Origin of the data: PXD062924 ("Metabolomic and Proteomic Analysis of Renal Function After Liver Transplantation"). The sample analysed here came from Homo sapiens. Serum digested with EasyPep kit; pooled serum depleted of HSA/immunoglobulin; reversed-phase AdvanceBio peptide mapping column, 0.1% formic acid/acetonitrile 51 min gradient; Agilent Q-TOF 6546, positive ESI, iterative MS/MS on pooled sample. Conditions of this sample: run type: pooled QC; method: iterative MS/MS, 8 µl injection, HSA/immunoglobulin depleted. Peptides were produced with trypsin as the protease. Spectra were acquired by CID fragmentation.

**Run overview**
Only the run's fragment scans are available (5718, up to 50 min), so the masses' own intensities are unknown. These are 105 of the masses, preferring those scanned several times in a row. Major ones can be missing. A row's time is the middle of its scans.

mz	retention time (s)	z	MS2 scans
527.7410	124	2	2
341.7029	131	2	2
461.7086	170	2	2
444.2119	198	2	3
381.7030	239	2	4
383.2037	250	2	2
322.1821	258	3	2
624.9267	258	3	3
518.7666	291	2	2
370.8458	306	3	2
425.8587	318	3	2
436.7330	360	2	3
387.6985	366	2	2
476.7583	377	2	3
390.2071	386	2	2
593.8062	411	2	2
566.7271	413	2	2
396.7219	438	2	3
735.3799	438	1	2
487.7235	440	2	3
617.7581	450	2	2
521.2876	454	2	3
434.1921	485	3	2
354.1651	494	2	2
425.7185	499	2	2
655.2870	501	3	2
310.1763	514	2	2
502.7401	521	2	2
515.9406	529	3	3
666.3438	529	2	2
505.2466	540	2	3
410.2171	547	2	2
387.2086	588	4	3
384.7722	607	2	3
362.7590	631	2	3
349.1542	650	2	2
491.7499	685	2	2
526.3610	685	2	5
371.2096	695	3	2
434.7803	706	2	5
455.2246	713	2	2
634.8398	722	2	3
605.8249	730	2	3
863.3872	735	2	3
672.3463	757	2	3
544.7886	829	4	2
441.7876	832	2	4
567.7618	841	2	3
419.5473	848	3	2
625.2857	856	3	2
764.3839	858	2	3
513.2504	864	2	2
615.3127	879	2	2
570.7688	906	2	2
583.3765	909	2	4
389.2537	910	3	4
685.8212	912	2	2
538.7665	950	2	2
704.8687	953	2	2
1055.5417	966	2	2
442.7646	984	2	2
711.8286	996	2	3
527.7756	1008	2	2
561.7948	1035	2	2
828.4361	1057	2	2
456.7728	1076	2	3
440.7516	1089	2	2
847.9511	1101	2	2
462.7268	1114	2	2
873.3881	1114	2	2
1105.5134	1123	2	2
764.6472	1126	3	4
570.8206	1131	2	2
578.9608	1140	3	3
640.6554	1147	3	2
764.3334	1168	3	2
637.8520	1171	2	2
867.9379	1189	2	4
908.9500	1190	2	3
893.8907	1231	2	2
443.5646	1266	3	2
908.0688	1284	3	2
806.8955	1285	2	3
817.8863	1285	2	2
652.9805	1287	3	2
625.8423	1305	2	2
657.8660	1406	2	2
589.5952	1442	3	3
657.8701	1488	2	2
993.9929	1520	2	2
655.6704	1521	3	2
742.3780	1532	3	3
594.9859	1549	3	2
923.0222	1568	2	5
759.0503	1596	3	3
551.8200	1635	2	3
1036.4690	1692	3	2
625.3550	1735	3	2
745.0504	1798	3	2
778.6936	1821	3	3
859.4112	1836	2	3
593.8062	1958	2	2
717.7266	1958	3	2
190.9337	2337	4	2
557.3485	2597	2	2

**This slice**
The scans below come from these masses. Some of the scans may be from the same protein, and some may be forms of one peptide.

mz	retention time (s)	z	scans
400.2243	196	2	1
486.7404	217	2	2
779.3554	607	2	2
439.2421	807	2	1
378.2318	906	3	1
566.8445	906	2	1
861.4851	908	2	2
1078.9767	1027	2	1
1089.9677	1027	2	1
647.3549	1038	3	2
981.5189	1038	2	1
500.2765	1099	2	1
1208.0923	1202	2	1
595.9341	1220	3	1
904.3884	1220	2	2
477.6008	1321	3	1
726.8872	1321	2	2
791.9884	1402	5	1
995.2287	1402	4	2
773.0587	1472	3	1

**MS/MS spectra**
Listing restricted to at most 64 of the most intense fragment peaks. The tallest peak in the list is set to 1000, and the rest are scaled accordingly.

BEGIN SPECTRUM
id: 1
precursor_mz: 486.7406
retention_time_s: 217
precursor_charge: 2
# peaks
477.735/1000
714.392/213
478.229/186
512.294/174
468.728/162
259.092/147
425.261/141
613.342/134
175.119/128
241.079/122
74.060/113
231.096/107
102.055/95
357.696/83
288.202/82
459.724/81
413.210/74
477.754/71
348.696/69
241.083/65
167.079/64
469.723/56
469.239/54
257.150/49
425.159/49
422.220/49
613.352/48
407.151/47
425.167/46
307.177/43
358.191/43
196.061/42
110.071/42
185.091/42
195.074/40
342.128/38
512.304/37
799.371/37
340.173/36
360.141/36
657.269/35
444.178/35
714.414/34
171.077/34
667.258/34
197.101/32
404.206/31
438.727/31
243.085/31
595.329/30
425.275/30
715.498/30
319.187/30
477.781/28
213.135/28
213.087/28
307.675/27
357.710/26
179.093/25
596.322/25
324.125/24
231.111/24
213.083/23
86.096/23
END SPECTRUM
Ion assignments: 74.060 -> immonium T, 86.096 -> immonium L/I, 102.055 -> a1, 110.071 -> immonium H, 175.119 -> y1, 231.096 -> a2, 241.083 -> b2-H2O, 259.092 -> b2, 288.202 -> y2, 307.177 -> y5++, 342.128 -> b3-H2O, 348.696 -> y6-H2O++, 357.696 -> y6++, 360.141 -> b3, 413.210 -> y7-H2O++, 422.220 -> y7++, 425.261 -> y3, 477.735 -> precursor-H2O++, 478.229 -> precursor-NH3++, 512.294 -> y4, 595.329 -> y5-H2O, 596.322 -> y5-NH3, 613.342 -> y5, 714.392 -> y6
Sequence: EETTSHLR [very strong]
Protein: Isoform LMW of Kininogen-1 (KNG1, P01042-2) (or a close relative)

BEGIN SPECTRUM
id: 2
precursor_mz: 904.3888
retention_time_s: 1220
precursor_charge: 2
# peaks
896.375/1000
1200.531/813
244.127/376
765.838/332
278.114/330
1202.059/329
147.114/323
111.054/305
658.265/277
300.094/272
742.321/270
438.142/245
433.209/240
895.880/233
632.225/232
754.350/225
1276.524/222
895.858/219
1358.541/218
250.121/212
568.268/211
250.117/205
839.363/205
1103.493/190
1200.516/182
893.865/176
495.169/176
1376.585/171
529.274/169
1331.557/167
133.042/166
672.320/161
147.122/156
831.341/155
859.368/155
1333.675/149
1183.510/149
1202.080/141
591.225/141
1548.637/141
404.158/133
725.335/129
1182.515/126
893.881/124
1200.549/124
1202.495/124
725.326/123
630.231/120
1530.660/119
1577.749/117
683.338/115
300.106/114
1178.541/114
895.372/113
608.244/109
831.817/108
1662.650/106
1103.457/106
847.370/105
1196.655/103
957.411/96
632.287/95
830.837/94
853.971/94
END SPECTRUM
Ion assignments: 133.042 -> immonium C(cam), 147.114 -> y1, 250.117 -> a2, 278.114 -> b2, 438.142 -> b3, 495.169 -> b4, 568.268 -> y5, 591.225 -> b5-NH3, 608.244 -> b5, 754.350 -> y6, 765.838 -> y13++, 847.370 -> y14++, 895.372 -> precursor-H2O++, 895.880 -> precursor-NH3++, 1103.493 -> y9, 1182.515 -> y10-H2O, 1183.510 -> y10-NH3, 1200.531 -> y10, 1530.660 -> y13
Sequence: NYC(+57.02)GLPGEYWLGNDK with a sodium ion in place of a proton (+21.982 Da) (unlocalised) [strong]
Protein: Fibrinogen beta chain (FGB, P02675)

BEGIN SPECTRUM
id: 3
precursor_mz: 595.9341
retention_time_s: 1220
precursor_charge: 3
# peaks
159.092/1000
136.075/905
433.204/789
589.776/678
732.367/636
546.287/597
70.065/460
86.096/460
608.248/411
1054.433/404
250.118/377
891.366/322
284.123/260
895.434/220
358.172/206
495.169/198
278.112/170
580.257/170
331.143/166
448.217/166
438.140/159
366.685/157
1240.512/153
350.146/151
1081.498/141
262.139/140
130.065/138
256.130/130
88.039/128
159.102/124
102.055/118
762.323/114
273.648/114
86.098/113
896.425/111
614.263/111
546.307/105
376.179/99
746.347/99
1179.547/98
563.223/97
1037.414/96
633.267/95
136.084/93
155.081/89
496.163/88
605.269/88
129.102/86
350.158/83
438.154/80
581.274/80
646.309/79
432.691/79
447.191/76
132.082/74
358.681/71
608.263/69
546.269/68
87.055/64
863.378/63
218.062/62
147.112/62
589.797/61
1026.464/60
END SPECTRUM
Against scan 2, this peptide measures about 21.98 Da lighter. Recurring here: scan 2's b2, b3, b4, b5 and y1. Shifted by that mass: scan 2's y5 to 546.287, y6 to 732.367, y9 to 1081.498.
Ion assignments: 70.065 -> immonium P, 86.096 -> immonium L/I, 87.055 -> a1, 88.039 -> immonium D, 102.055 -> immonium E, 129.102 -> y1-H2O, 136.075 -> immonium Y, 147.112 -> y1, 155.081 -> int. PG, 159.092 -> immonium W, 250.118 -> a2, 262.139 -> y2, 273.648 -> y5++, 278.112 -> b2, 284.123 -> int. PGE, 331.143 -> int. C(+57.02)GL, 358.172 -> y3-H2O, 366.685 -> y6++, 376.179 -> y3, 433.204 -> y4, 438.140 -> b3, 448.217 -> y7++, 495.169 -> b4, 546.287 -> y5, 580.257 -> a5, 581.274 -> y10-NH3++, 589.776 -> y10++, 608.248 -> b5, 633.267 -> int. PGEYW, 646.309 -> y11++, 732.367 -> y6, 746.347 -> y13-NH3++, 762.323 -> b7, 891.366 -> b8, 895.434 -> y7, 1037.414 -> b9-NH3, 1054.433 -> b9, 1081.498 -> y9, 1240.512 -> b10
Sequence: NYC(+57.02)GLPGEYWLGNDK [very strong]
Protein: Fibrinogen beta chain (FGB, P02675)

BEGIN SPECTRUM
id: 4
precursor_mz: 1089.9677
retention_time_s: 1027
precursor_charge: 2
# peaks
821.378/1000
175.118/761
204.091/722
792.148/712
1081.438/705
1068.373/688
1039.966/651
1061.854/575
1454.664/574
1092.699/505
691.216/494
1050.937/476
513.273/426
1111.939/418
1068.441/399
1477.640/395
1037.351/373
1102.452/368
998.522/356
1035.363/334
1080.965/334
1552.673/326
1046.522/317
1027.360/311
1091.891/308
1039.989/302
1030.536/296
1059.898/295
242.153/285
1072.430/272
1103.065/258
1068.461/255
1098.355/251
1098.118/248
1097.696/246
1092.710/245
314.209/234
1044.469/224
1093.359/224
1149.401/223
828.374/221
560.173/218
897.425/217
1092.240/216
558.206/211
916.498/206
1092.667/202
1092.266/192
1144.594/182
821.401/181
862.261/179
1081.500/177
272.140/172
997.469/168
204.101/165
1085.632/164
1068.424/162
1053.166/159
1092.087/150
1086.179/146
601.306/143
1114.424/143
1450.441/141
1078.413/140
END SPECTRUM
Ion assignments: 175.118 -> y1, 272.140 -> y2-NH3, 314.209 -> int. TVI, 513.273 -> y4-NH3, 560.173 -> b4, 691.216 -> b5, 916.498 -> y7, 1030.536 -> y9, 1035.363 -> b8, 1080.965 -> precursor-H2O++, 1081.438 -> precursor-NH3++, 1144.594 -> y10, 1149.401 -> b9
Sequence: VYC(+57.02)DMNTENGGWTVIQNR plus a sodium ion in place of a proton (+21.982 Da), site not determined [weak]
Protein: Fibrinogen beta chain (FGB, P02675), if the peptide is right

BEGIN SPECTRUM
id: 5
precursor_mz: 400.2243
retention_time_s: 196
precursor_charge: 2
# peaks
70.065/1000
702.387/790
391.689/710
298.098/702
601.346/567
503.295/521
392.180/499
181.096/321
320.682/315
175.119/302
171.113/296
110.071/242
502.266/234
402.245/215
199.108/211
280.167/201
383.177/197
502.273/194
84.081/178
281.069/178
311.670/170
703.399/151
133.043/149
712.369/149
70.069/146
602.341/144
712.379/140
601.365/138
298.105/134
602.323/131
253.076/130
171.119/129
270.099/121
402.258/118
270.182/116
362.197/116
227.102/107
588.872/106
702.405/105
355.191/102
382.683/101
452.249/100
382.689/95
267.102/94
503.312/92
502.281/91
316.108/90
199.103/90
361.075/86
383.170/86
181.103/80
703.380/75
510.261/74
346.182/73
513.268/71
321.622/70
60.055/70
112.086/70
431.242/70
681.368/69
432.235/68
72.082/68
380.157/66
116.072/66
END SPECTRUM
Ion assignments: 70.065 -> immonium P, 72.082 -> immonium V, 112.086 -> immonium R-NH3, 171.113 -> a2, 175.119 -> y1, 181.096 -> b2-H2O, 199.108 -> b2, 270.182 -> a3, 280.167 -> b3-H2O, 431.242 -> y3, 502.273 -> y4, 601.346 -> y5, 702.387 -> y6
Sequence: PTVAQQR [very strong]
Protein: Inter-alpha-trypsin inhibitor heavy chain H2 (ITIH2, P19823)

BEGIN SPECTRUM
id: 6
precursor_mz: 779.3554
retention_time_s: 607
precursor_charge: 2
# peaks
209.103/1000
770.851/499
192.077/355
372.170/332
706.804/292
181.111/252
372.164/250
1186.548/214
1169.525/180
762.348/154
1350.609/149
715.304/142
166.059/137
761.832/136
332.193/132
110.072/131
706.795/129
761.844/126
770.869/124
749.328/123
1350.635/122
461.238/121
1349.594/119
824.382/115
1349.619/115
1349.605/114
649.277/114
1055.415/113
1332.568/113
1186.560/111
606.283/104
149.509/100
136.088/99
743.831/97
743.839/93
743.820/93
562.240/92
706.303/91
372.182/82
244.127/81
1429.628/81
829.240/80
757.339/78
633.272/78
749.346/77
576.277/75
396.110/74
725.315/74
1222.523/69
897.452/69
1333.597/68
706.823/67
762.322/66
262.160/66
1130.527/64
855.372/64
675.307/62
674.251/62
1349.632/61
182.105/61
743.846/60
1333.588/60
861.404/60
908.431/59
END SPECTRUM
Ion assignments: 110.072 -> immonium H, 181.111 -> a2, 209.103 -> b2, 244.127 -> y2-NH3, 332.193 -> y3, 372.164 -> b3, 633.272 -> b6, 649.277 -> b12++, 675.307 -> y12++, 706.303 -> b13++, 725.315 -> y6, 743.839 -> y13++, 770.851 -> precursor-NH3++, 824.382 -> y7, 1169.525 -> y11-NH3, 1186.548 -> y11, 1332.568 -> y12-NH3, 1349.605 -> y12, 1350.609 -> y12 iso1
Sequence: AHYGGFTVQNEANK + a sodium ion in place of a proton (+21.982 Da) (site open) [strong]
Protein: Fibrinogen beta chain (FGB, P02675)

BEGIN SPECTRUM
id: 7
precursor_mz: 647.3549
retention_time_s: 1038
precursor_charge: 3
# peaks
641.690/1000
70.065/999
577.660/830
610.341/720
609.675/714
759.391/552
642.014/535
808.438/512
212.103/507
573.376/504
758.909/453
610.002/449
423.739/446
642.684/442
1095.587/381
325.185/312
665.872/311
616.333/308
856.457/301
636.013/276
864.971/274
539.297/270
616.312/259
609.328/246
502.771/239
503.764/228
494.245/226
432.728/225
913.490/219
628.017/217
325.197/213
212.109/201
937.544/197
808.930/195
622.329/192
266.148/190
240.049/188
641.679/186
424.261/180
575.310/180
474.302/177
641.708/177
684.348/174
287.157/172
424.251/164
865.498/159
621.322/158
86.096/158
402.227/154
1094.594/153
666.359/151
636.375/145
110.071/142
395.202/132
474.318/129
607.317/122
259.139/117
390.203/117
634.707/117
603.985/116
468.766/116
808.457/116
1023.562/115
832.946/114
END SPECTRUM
Ion assignments: 70.065 -> immonium P, 86.096 -> immonium L/I, 110.071 -> immonium H, 212.103 -> b2, 259.139 -> y2-NH3, 325.185 -> b3, 395.202 -> int. VHAS, 423.739 -> b7++, 424.251 -> b4, 468.766 -> y8++, 474.302 -> y4, 502.771 -> b9++, 503.764 -> y9-NH3++, 539.297 -> y10-NH3++, 573.376 -> y5, 607.317 -> y11-H2O++, 610.341 -> b5, 616.333 -> y11++, 641.679 -> precursor-NH3+++, 665.872 -> y12++, 684.348 -> b12++, 758.909 -> y13++, 808.438 -> y14++, 832.946 -> b15++, 856.457 -> y15-NH3++, 864.971 -> y15++, 913.490 -> y16++, 1023.562 -> y9, 1094.594 -> y10
Sequence: NPLVWVHASPEHVVVTR [very strong]
Protein: Inter-alpha-trypsin inhibitor heavy chain H4 (ITIH4, Q14624)

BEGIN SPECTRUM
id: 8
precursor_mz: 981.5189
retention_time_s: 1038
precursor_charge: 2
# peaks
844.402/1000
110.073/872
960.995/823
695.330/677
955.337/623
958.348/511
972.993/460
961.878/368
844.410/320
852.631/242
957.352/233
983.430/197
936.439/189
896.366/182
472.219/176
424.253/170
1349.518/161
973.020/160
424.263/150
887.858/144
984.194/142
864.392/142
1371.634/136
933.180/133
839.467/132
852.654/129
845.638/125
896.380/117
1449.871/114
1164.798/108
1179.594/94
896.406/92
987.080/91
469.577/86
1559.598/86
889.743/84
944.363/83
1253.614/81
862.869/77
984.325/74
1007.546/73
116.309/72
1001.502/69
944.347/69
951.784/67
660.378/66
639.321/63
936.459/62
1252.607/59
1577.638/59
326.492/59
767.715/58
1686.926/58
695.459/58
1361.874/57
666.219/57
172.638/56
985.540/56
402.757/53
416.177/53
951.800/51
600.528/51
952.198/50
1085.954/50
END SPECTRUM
Ion assignments: none made
Sequence: unassigned

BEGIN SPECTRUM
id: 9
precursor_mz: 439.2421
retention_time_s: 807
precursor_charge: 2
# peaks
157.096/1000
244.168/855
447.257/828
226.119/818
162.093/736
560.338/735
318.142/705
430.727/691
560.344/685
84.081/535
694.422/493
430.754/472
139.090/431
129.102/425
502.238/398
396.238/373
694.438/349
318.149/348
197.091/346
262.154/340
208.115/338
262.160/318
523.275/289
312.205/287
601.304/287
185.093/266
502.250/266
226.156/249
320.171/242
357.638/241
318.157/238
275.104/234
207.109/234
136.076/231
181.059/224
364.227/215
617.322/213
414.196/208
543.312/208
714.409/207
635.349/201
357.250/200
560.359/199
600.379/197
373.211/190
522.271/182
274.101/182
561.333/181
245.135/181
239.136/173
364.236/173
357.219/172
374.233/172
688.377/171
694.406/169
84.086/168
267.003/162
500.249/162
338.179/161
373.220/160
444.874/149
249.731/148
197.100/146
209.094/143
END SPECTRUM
Ion assignments: 84.081 -> immonium K-NH3, 129.102 -> y1-H2O, 136.076 -> immonium Y, 162.093 -> a1, 318.142 -> b2, 414.196 -> b3-NH3, 430.727 -> precursor-NH3++, 447.257 -> y4, 500.249 -> b4-H2O, 543.312 -> y5-NH3, 560.338 -> y5, 617.322 -> b5
Sequence: (+26.02)-YQISVNK [moderate]
Protein: Fibrinogen beta chain (FGB, P02675), if the peptide is right

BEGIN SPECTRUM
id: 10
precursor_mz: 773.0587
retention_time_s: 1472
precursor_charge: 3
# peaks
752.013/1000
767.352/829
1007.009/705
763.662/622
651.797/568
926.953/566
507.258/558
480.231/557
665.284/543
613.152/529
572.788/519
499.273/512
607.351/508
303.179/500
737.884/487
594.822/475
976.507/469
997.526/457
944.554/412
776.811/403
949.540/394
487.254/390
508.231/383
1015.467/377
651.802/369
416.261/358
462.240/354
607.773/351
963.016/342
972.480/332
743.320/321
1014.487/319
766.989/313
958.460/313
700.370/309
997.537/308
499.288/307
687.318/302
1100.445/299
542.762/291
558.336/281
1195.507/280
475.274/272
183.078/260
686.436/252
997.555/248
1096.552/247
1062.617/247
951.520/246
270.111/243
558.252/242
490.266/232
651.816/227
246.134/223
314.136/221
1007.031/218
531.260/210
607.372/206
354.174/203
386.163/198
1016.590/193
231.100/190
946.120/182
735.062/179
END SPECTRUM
Ion assignments: 303.179 -> y3, 416.261 -> y4, 487.254 -> b4, 499.288 -> y11-H2O++, 700.370 -> b6, 944.554 -> y10, 958.460 -> b8, 1015.467 -> b9
Sequence: (+26.02)-AFLEVNEEGSEAAASTAVVIAGR [very weak]
Protein: Antithrombin-III (SERPINC1, P01008), if the peptide is right

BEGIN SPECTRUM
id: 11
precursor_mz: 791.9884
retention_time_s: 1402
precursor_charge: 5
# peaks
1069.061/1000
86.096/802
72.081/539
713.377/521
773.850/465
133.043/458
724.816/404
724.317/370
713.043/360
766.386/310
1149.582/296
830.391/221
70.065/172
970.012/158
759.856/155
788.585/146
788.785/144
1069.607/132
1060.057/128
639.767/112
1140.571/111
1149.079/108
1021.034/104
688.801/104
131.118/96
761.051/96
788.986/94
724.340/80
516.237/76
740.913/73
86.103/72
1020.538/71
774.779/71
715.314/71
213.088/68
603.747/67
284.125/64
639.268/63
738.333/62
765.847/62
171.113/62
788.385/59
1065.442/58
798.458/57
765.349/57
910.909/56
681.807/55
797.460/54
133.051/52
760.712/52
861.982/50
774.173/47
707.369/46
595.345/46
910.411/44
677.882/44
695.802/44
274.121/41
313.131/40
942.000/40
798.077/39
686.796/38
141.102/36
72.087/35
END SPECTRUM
Ion assignments: 70.065 -> immonium P, 72.081 -> immonium V, 86.096 -> immonium L/I, 133.043 -> immonium C(cam), 141.102 -> a2, 171.113 -> int. LG, 213.088 -> int. PD, 274.121 -> int. C(+57.02)L, 284.125 -> b3, 595.345 -> int. PDLGVL, 639.268 -> b13++, 686.796 -> b14-H2O++, 695.802 -> b14++, 713.043 -> y18+++, 713.377 -> y18+++ iso1, 715.314 -> b15-H2O++, 724.317 -> b15++, 724.816 -> b15++ iso1, 740.913 -> y12++, 766.386 -> y19+++, 773.850 -> b16++, 788.385 -> precursor-H2O^5, 788.585 -> precursor-NH3^5, 788.785 -> precursor-NH3^5 iso1, 788.986 -> precursor-NH3^5 iso2, 797.460 -> y13++, 798.458 -> y6, 830.391 -> b17++, 910.411 -> b18++, 910.909 -> b18++ iso1, 970.012 -> y16++, 1020.538 -> y17++, 1021.034 -> y17++ iso1, 1060.057 -> y18-H2O++, 1065.442 -> b11, 1069.061 -> y18++, 1140.571 -> y19-NH3++, 1149.079 -> y19++
Sequence: APDAGGC(+57.02)LHADPDLGVLC(+57.02)PTGC(+57.02)QLQEALLQQERPIR [strong]
Protein: Fibrinogen beta chain (FGB, P02675)

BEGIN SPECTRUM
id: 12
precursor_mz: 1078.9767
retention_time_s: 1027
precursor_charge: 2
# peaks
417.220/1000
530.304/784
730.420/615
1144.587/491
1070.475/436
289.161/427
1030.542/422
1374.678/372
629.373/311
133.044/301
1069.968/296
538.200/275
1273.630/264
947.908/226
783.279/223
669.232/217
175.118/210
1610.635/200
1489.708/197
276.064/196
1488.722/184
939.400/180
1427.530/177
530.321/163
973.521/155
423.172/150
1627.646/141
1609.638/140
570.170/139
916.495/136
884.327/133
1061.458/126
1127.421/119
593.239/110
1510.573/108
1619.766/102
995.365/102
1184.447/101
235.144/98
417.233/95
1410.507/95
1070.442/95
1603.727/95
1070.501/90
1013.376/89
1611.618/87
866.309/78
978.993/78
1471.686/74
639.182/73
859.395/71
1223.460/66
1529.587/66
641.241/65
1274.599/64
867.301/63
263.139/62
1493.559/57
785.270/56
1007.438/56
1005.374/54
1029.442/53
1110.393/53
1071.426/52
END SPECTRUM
Ion assignments: 133.044 -> immonium C(cam), 175.118 -> y1, 235.144 -> a2, 263.139 -> b2, 276.064 -> int. C(+57.02)D, 289.161 -> y2, 417.220 -> y3, 423.172 -> b3, 530.304 -> y4, 538.200 -> b4, 570.170 -> int. YC(+57.02)DM, 629.373 -> y5, 641.241 -> a5, 669.232 -> b5, 730.420 -> y6, 783.279 -> b6, 859.395 -> y15-NH3++, 866.309 -> b7-H2O, 867.301 -> b7-NH3, 884.327 -> b7, 916.495 -> y7, 939.400 -> y16-NH3++, 947.908 -> y16++, 973.521 -> y8, 995.365 -> b8-H2O, 1013.376 -> b8, 1029.442 -> y17++, 1030.542 -> y9, 1069.968 -> precursor-H2O++, 1070.475 -> precursor-NH3++, 1110.393 -> b9-NH3, 1127.421 -> b9, 1144.587 -> y10, 1184.447 -> b10, 1223.460 -> b11-H2O, 1273.630 -> y11, 1374.678 -> y12, 1410.507 -> b12-NH3, 1427.530 -> b12, 1471.686 -> y13-NH3, 1488.722 -> y13, 1510.573 -> b13-H2O, 1609.638 -> b14-H2O, 1610.635 -> b14-NH3, 1619.766 -> y14, 1627.646 -> b14
Sequence: VYC(+57.02)DMNTENGGWTVIQNR [very strong]
Protein: Fibrinogen beta chain (FGB, P02675)

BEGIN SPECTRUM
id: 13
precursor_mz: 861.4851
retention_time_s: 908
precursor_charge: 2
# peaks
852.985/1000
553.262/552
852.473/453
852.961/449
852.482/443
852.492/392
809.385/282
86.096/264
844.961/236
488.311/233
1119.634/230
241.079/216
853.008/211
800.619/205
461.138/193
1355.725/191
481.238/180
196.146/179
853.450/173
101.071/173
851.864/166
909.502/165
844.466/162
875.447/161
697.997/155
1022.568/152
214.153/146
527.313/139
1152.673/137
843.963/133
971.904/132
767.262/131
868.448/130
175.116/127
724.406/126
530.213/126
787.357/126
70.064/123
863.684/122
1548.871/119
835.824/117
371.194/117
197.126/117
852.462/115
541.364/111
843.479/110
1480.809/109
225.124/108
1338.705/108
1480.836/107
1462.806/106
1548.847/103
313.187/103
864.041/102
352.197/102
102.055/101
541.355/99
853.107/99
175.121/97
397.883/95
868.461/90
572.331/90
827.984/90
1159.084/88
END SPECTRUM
Ion assignments: 70.064 -> immonium P, 86.096 -> immonium L/I, 101.071 -> a1, 102.055 -> immonium E, 175.121 -> y1, 214.153 -> a2, 225.124 -> b2-NH3, 352.197 -> b3-H2O, 371.194 -> int. LQE, 481.238 -> b4-H2O, 541.355 -> y4, 553.262 -> b5-NH3, 852.482 -> precursor-H2O++, 852.985 -> precursor-NH3++, 909.502 -> y7-NH3, 1022.568 -> y8-NH3, 1152.673 -> y9, 1462.806 -> y12-H2O, 1480.836 -> y12
Sequence: QLQEALLQQERPIR [weak]
Protein: Fibrinogen beta chain (FGB, P02675), if the peptide is right

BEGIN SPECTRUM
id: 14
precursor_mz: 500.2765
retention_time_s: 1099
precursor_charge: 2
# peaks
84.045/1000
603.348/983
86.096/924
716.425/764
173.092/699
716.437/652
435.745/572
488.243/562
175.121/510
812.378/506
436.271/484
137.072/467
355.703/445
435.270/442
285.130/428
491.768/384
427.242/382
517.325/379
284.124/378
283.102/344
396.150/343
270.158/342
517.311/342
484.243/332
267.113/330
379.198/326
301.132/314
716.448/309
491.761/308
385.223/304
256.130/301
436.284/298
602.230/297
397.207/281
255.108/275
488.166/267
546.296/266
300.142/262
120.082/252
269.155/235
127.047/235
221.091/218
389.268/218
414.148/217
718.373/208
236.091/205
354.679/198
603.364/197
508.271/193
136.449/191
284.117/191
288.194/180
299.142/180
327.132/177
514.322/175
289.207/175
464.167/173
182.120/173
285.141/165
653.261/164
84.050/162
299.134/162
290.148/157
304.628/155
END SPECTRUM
Ion assignments: 84.045 -> immonium E-H2O, 86.096 -> immonium L/I, 175.121 -> y1, 256.130 -> a2, 284.124 -> b2, 290.148 -> y2, 379.198 -> b3-H2O, 385.223 -> y3-H2O, 397.207 -> b3, 484.243 -> b4, 491.761 -> precursor-NH3++, 603.348 -> y5, 716.425 -> y6
Sequence: (+26.02)-EQLSLLDR [strong]
Protein: Alpha-1-antichymotrypsin (SERPINA3, P01011)

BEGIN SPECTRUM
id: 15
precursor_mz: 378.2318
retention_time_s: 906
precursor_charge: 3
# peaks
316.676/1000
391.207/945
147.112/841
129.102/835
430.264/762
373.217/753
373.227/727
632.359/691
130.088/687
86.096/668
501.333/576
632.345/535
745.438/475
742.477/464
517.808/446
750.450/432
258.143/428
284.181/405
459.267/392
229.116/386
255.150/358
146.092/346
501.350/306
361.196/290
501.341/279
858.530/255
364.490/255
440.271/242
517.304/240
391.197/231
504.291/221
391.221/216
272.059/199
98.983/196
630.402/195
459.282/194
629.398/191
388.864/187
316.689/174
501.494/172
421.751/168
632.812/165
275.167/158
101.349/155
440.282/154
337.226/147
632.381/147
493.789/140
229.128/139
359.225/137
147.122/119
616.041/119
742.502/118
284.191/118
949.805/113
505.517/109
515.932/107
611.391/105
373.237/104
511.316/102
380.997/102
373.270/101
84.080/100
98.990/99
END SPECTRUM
Ion assignments: 84.080 -> immonium K-NH3, 86.096 -> immonium L/I, 129.102 -> y1-H2O, 130.088 -> y1-NH3, 147.112 -> y1, 258.143 -> y2-NH3, 275.167 -> y2, 316.676 -> b5++, 373.217 -> b6++, 493.789 -> b8++, 501.341 -> y4, 504.291 -> b4, 629.398 -> y5, 632.345 -> b5, 745.438 -> b6, 858.530 -> b7
Sequence: RFLSQLIQK [strong]
Protein: RNA helicase aquarius (AQR, O60306)

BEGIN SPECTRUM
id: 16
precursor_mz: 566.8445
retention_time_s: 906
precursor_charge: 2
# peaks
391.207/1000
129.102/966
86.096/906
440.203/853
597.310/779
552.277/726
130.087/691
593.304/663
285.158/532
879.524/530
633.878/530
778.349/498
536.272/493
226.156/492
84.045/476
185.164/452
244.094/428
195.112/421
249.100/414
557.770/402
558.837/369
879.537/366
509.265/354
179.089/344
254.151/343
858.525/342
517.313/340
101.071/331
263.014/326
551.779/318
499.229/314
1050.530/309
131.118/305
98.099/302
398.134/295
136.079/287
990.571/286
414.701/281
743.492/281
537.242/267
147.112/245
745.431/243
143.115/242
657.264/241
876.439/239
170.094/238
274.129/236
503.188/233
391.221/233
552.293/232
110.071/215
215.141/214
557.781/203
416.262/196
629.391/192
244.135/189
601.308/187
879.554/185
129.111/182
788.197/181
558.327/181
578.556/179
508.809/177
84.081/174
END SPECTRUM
The same neutral mass as scan 15, at another charge and at about the same time. The peaks in common include that scan's b6, b7, y1 and y5.
Ion assignments: 84.045 -> immonium Q-NH3, 84.081 -> immonium K-NH3, 86.096 -> immonium L/I, 101.071 -> immonium Q, 129.102 -> y1-H2O, 129.111 -> a1, 130.087 -> y1-NH3, 147.112 -> y1, 244.135 -> b4-NH3++, 558.327 -> precursor-NH3++, 629.391 -> y5, 745.431 -> b6, 858.525 -> b7
Sequence: RFLSQLIQK [strong]
Protein: RNA helicase aquarius (AQR, O60306)

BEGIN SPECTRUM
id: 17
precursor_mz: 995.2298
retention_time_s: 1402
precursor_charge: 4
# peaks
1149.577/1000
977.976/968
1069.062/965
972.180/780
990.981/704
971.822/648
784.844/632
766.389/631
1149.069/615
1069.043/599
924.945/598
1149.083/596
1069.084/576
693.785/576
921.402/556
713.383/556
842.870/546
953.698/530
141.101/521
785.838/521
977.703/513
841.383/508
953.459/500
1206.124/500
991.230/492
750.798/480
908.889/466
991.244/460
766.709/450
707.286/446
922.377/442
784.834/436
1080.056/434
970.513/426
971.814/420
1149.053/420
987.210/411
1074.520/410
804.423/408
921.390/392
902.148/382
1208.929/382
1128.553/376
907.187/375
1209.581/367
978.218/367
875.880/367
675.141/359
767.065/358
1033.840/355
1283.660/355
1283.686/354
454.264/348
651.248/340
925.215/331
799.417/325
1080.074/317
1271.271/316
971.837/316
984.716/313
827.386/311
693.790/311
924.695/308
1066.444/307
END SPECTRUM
Ion assignments: none made
Sequence: none found

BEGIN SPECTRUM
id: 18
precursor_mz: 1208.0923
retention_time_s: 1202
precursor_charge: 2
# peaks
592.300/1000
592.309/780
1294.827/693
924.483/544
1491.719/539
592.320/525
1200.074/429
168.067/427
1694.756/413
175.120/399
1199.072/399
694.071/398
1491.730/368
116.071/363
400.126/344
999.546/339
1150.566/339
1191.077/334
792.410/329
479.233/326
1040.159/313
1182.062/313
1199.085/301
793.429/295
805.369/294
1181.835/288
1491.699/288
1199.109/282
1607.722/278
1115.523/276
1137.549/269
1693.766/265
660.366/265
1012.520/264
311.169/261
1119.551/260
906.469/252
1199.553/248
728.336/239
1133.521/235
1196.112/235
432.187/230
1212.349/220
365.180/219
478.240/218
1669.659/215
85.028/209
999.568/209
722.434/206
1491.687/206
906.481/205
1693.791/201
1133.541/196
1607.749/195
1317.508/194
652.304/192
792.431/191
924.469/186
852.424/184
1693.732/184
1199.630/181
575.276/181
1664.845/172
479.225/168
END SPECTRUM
Ion assignments: 175.120 -> y1, 311.169 -> int. PVN, 365.180 -> b4-NH3, 478.240 -> b5-H2O, 479.225 -> b5-NH3, 592.309 -> b6-NH3, 652.304 -> y5, 792.431 -> b8-NH3, 852.424 -> y7, 906.469 -> b9-H2O, 924.483 -> b9, 1119.551 -> y10-H2O, 1133.541 -> b11-NH3, 1137.549 -> y10, 1150.566 -> b11, 1199.085 -> precursor-H2O++, 1491.699 -> y13, 1693.766 -> y15, 1694.756 -> y15 iso1
Sequence: QGPVNLLSDPEQGVEVTGQYER [strong]
Protein: Inter-alpha-trypsin inhibitor heavy chain H4 (ITIH4, Q14624)

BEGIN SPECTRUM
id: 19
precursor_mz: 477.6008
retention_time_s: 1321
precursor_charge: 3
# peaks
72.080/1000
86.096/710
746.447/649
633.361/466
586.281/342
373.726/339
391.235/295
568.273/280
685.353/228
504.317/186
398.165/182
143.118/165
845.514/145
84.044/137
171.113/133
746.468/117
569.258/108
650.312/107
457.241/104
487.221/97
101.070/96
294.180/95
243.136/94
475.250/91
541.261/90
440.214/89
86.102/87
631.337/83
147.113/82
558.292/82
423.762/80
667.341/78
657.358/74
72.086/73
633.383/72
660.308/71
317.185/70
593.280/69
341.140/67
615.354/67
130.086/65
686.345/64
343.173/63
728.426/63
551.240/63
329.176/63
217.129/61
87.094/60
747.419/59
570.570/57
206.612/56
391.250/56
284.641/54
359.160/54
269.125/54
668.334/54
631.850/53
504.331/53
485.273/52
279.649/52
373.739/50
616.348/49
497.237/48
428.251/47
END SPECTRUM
Ion assignments: 72.080 -> immonium V, 84.044 -> immonium E-H2O, 86.096 -> immonium L/I, 101.070 -> immonium Q, 130.086 -> y1-NH3, 143.118 -> a2, 147.113 -> y1, 171.113 -> b2, 243.136 -> int. LE, 294.180 -> y2, 317.185 -> y5++, 373.726 -> y6++, 391.235 -> y3, 440.214 -> b5-H2O, 504.317 -> y4, 558.292 -> a6, 568.273 -> b6-H2O, 569.258 -> b6-NH3, 586.281 -> b6, 615.354 -> y5-H2O, 633.361 -> y5, 657.358 -> y12-H2O++, 667.341 -> b7-H2O, 685.353 -> b7, 728.426 -> y6-H2O, 746.447 -> y6, 845.514 -> y7
Sequence: VAEGTQVLELPFK [very strong]
Protein: Antithrombin-III (SERPINC1, P01008)

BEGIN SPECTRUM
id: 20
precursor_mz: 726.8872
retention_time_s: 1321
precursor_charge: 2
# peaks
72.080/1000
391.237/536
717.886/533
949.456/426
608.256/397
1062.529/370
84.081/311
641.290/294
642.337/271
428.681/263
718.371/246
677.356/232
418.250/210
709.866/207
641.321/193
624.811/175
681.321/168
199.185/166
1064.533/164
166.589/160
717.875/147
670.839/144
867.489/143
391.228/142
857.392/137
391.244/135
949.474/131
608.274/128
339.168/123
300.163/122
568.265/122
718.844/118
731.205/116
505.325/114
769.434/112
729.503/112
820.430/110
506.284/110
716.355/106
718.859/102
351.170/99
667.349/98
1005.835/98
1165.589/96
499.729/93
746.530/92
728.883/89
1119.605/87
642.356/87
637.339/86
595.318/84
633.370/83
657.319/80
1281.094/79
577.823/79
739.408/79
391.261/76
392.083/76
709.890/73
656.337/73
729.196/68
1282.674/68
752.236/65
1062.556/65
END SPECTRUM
Ion assignments: none made
Sequence: no reliable match

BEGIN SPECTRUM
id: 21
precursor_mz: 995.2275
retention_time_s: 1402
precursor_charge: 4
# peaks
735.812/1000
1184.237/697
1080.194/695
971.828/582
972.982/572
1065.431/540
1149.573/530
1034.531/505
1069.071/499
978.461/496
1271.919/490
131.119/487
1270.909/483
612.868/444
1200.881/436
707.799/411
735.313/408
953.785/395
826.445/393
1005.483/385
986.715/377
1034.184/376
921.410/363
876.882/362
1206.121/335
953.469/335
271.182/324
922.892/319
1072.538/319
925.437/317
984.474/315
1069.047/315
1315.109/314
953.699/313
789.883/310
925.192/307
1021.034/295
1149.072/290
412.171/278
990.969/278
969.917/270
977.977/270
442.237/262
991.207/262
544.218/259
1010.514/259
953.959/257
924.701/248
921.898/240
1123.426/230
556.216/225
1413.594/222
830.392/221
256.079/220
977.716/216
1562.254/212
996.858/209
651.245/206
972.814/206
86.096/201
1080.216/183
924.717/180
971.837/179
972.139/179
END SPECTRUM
Ion assignments: 86.096 -> immonium L/I, 271.182 -> y4++, 735.313 -> b15++, 921.410 -> b18++, 969.917 -> b19++, 971.828 -> y25+++, 990.969 -> precursor-NH3++++, 1065.431 -> b11, 1069.071 -> y18++, 1149.072 -> y19++, 1149.573 -> y19++ iso1, 1413.594 -> b27++
Sequence: APDAGGC(+57.02)LHADPDLGVLC(+57.02)PTGC(+57.02)QLQEALLQQERPIR plus a sodium ion in place of a proton (+21.982 Da), site not determined [weak]
Protein: Fibrinogen beta chain (FGB, P02675), if the peptide is right

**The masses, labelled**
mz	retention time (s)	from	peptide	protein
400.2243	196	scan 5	PTVAQQR	ITIH2
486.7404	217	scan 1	EETTSHLR	KNG1 (or a close relative)
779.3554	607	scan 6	AHYGGFTVQNEANK with a sodium ion in place of a proton (+21.982 Da); the site is not settled	FGB
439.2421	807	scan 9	(+26.02)-YQISVNK (uncertain)	FGB, if the peptide is right
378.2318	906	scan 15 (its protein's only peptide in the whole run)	RFLSQLIQK	AQR (rests on one peptide)
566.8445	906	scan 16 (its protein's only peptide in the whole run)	RFLSQLIQK	AQR (rests on one peptide)
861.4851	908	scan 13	QLQEALLQQERPIR (uncertain)	FGB, if the peptide is right
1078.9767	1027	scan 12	VYC(+57.02)DMNTENGGWTVIQNR	FGB
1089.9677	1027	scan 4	VYC(+57.02)DMNTENGGWTVIQNR with a sodium ion in place of a proton (+21.982 Da); the site is not settled (only a guess)	FGB, if the peptide is right
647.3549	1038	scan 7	NPLVWVHASPEHVVVTR	ITIH4
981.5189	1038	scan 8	unknown	-
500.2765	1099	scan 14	(+26.02)-EQLSLLDR	SERPINA3
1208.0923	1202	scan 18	QGPVNLLSDPEQGVEVTGQYER	ITIH4
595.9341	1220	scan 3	NYC(+57.02)GLPGEYWLGNDK	FGB
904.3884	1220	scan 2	NYC(+57.02)GLPGEYWLGNDK and a sodium ion in place of a proton (+21.982 Da), position not fixed by the fragments	FGB
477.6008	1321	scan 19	VAEGTQVLELPFK	SERPINC1
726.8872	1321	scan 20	unknown	-
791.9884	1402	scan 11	APDAGGC(+57.02)LHADPDLGVLC(+57.02)PTGC(+57.02)QLQEALLQQERPIR	FGB
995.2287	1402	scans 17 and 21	APDAGGC(+57.02)LHADPDLGVLC(+57.02)PTGC(+57.02)QLQEALLQQERPIR plus a sodium ion in place of a proton (+21.982 Da), site not determined (only a guess)	FGB, if the peptide is right
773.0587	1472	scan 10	(+26.02)-AFLEVNEEGSEAAASTAVVIAGR (only a guess)	SERPINC1, if the peptide is right

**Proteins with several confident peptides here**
- Scans 2, 3, 6, 11 and 12: 4 peptides of Fibrinogen beta chain (FGB, P02675). These scans cover residues 89-124, 268-285, 314-328 and 354-367 of its 491 residues. Scans 4, 9, 13 and 21 may belong here too.
- Scans 7 and 18: 2 peptides of Inter-alpha-trypsin inhibitor heavy chain H4 (ITIH4, Q14624). These scans cover residues 754-775 and 789-805 of its 930 residues.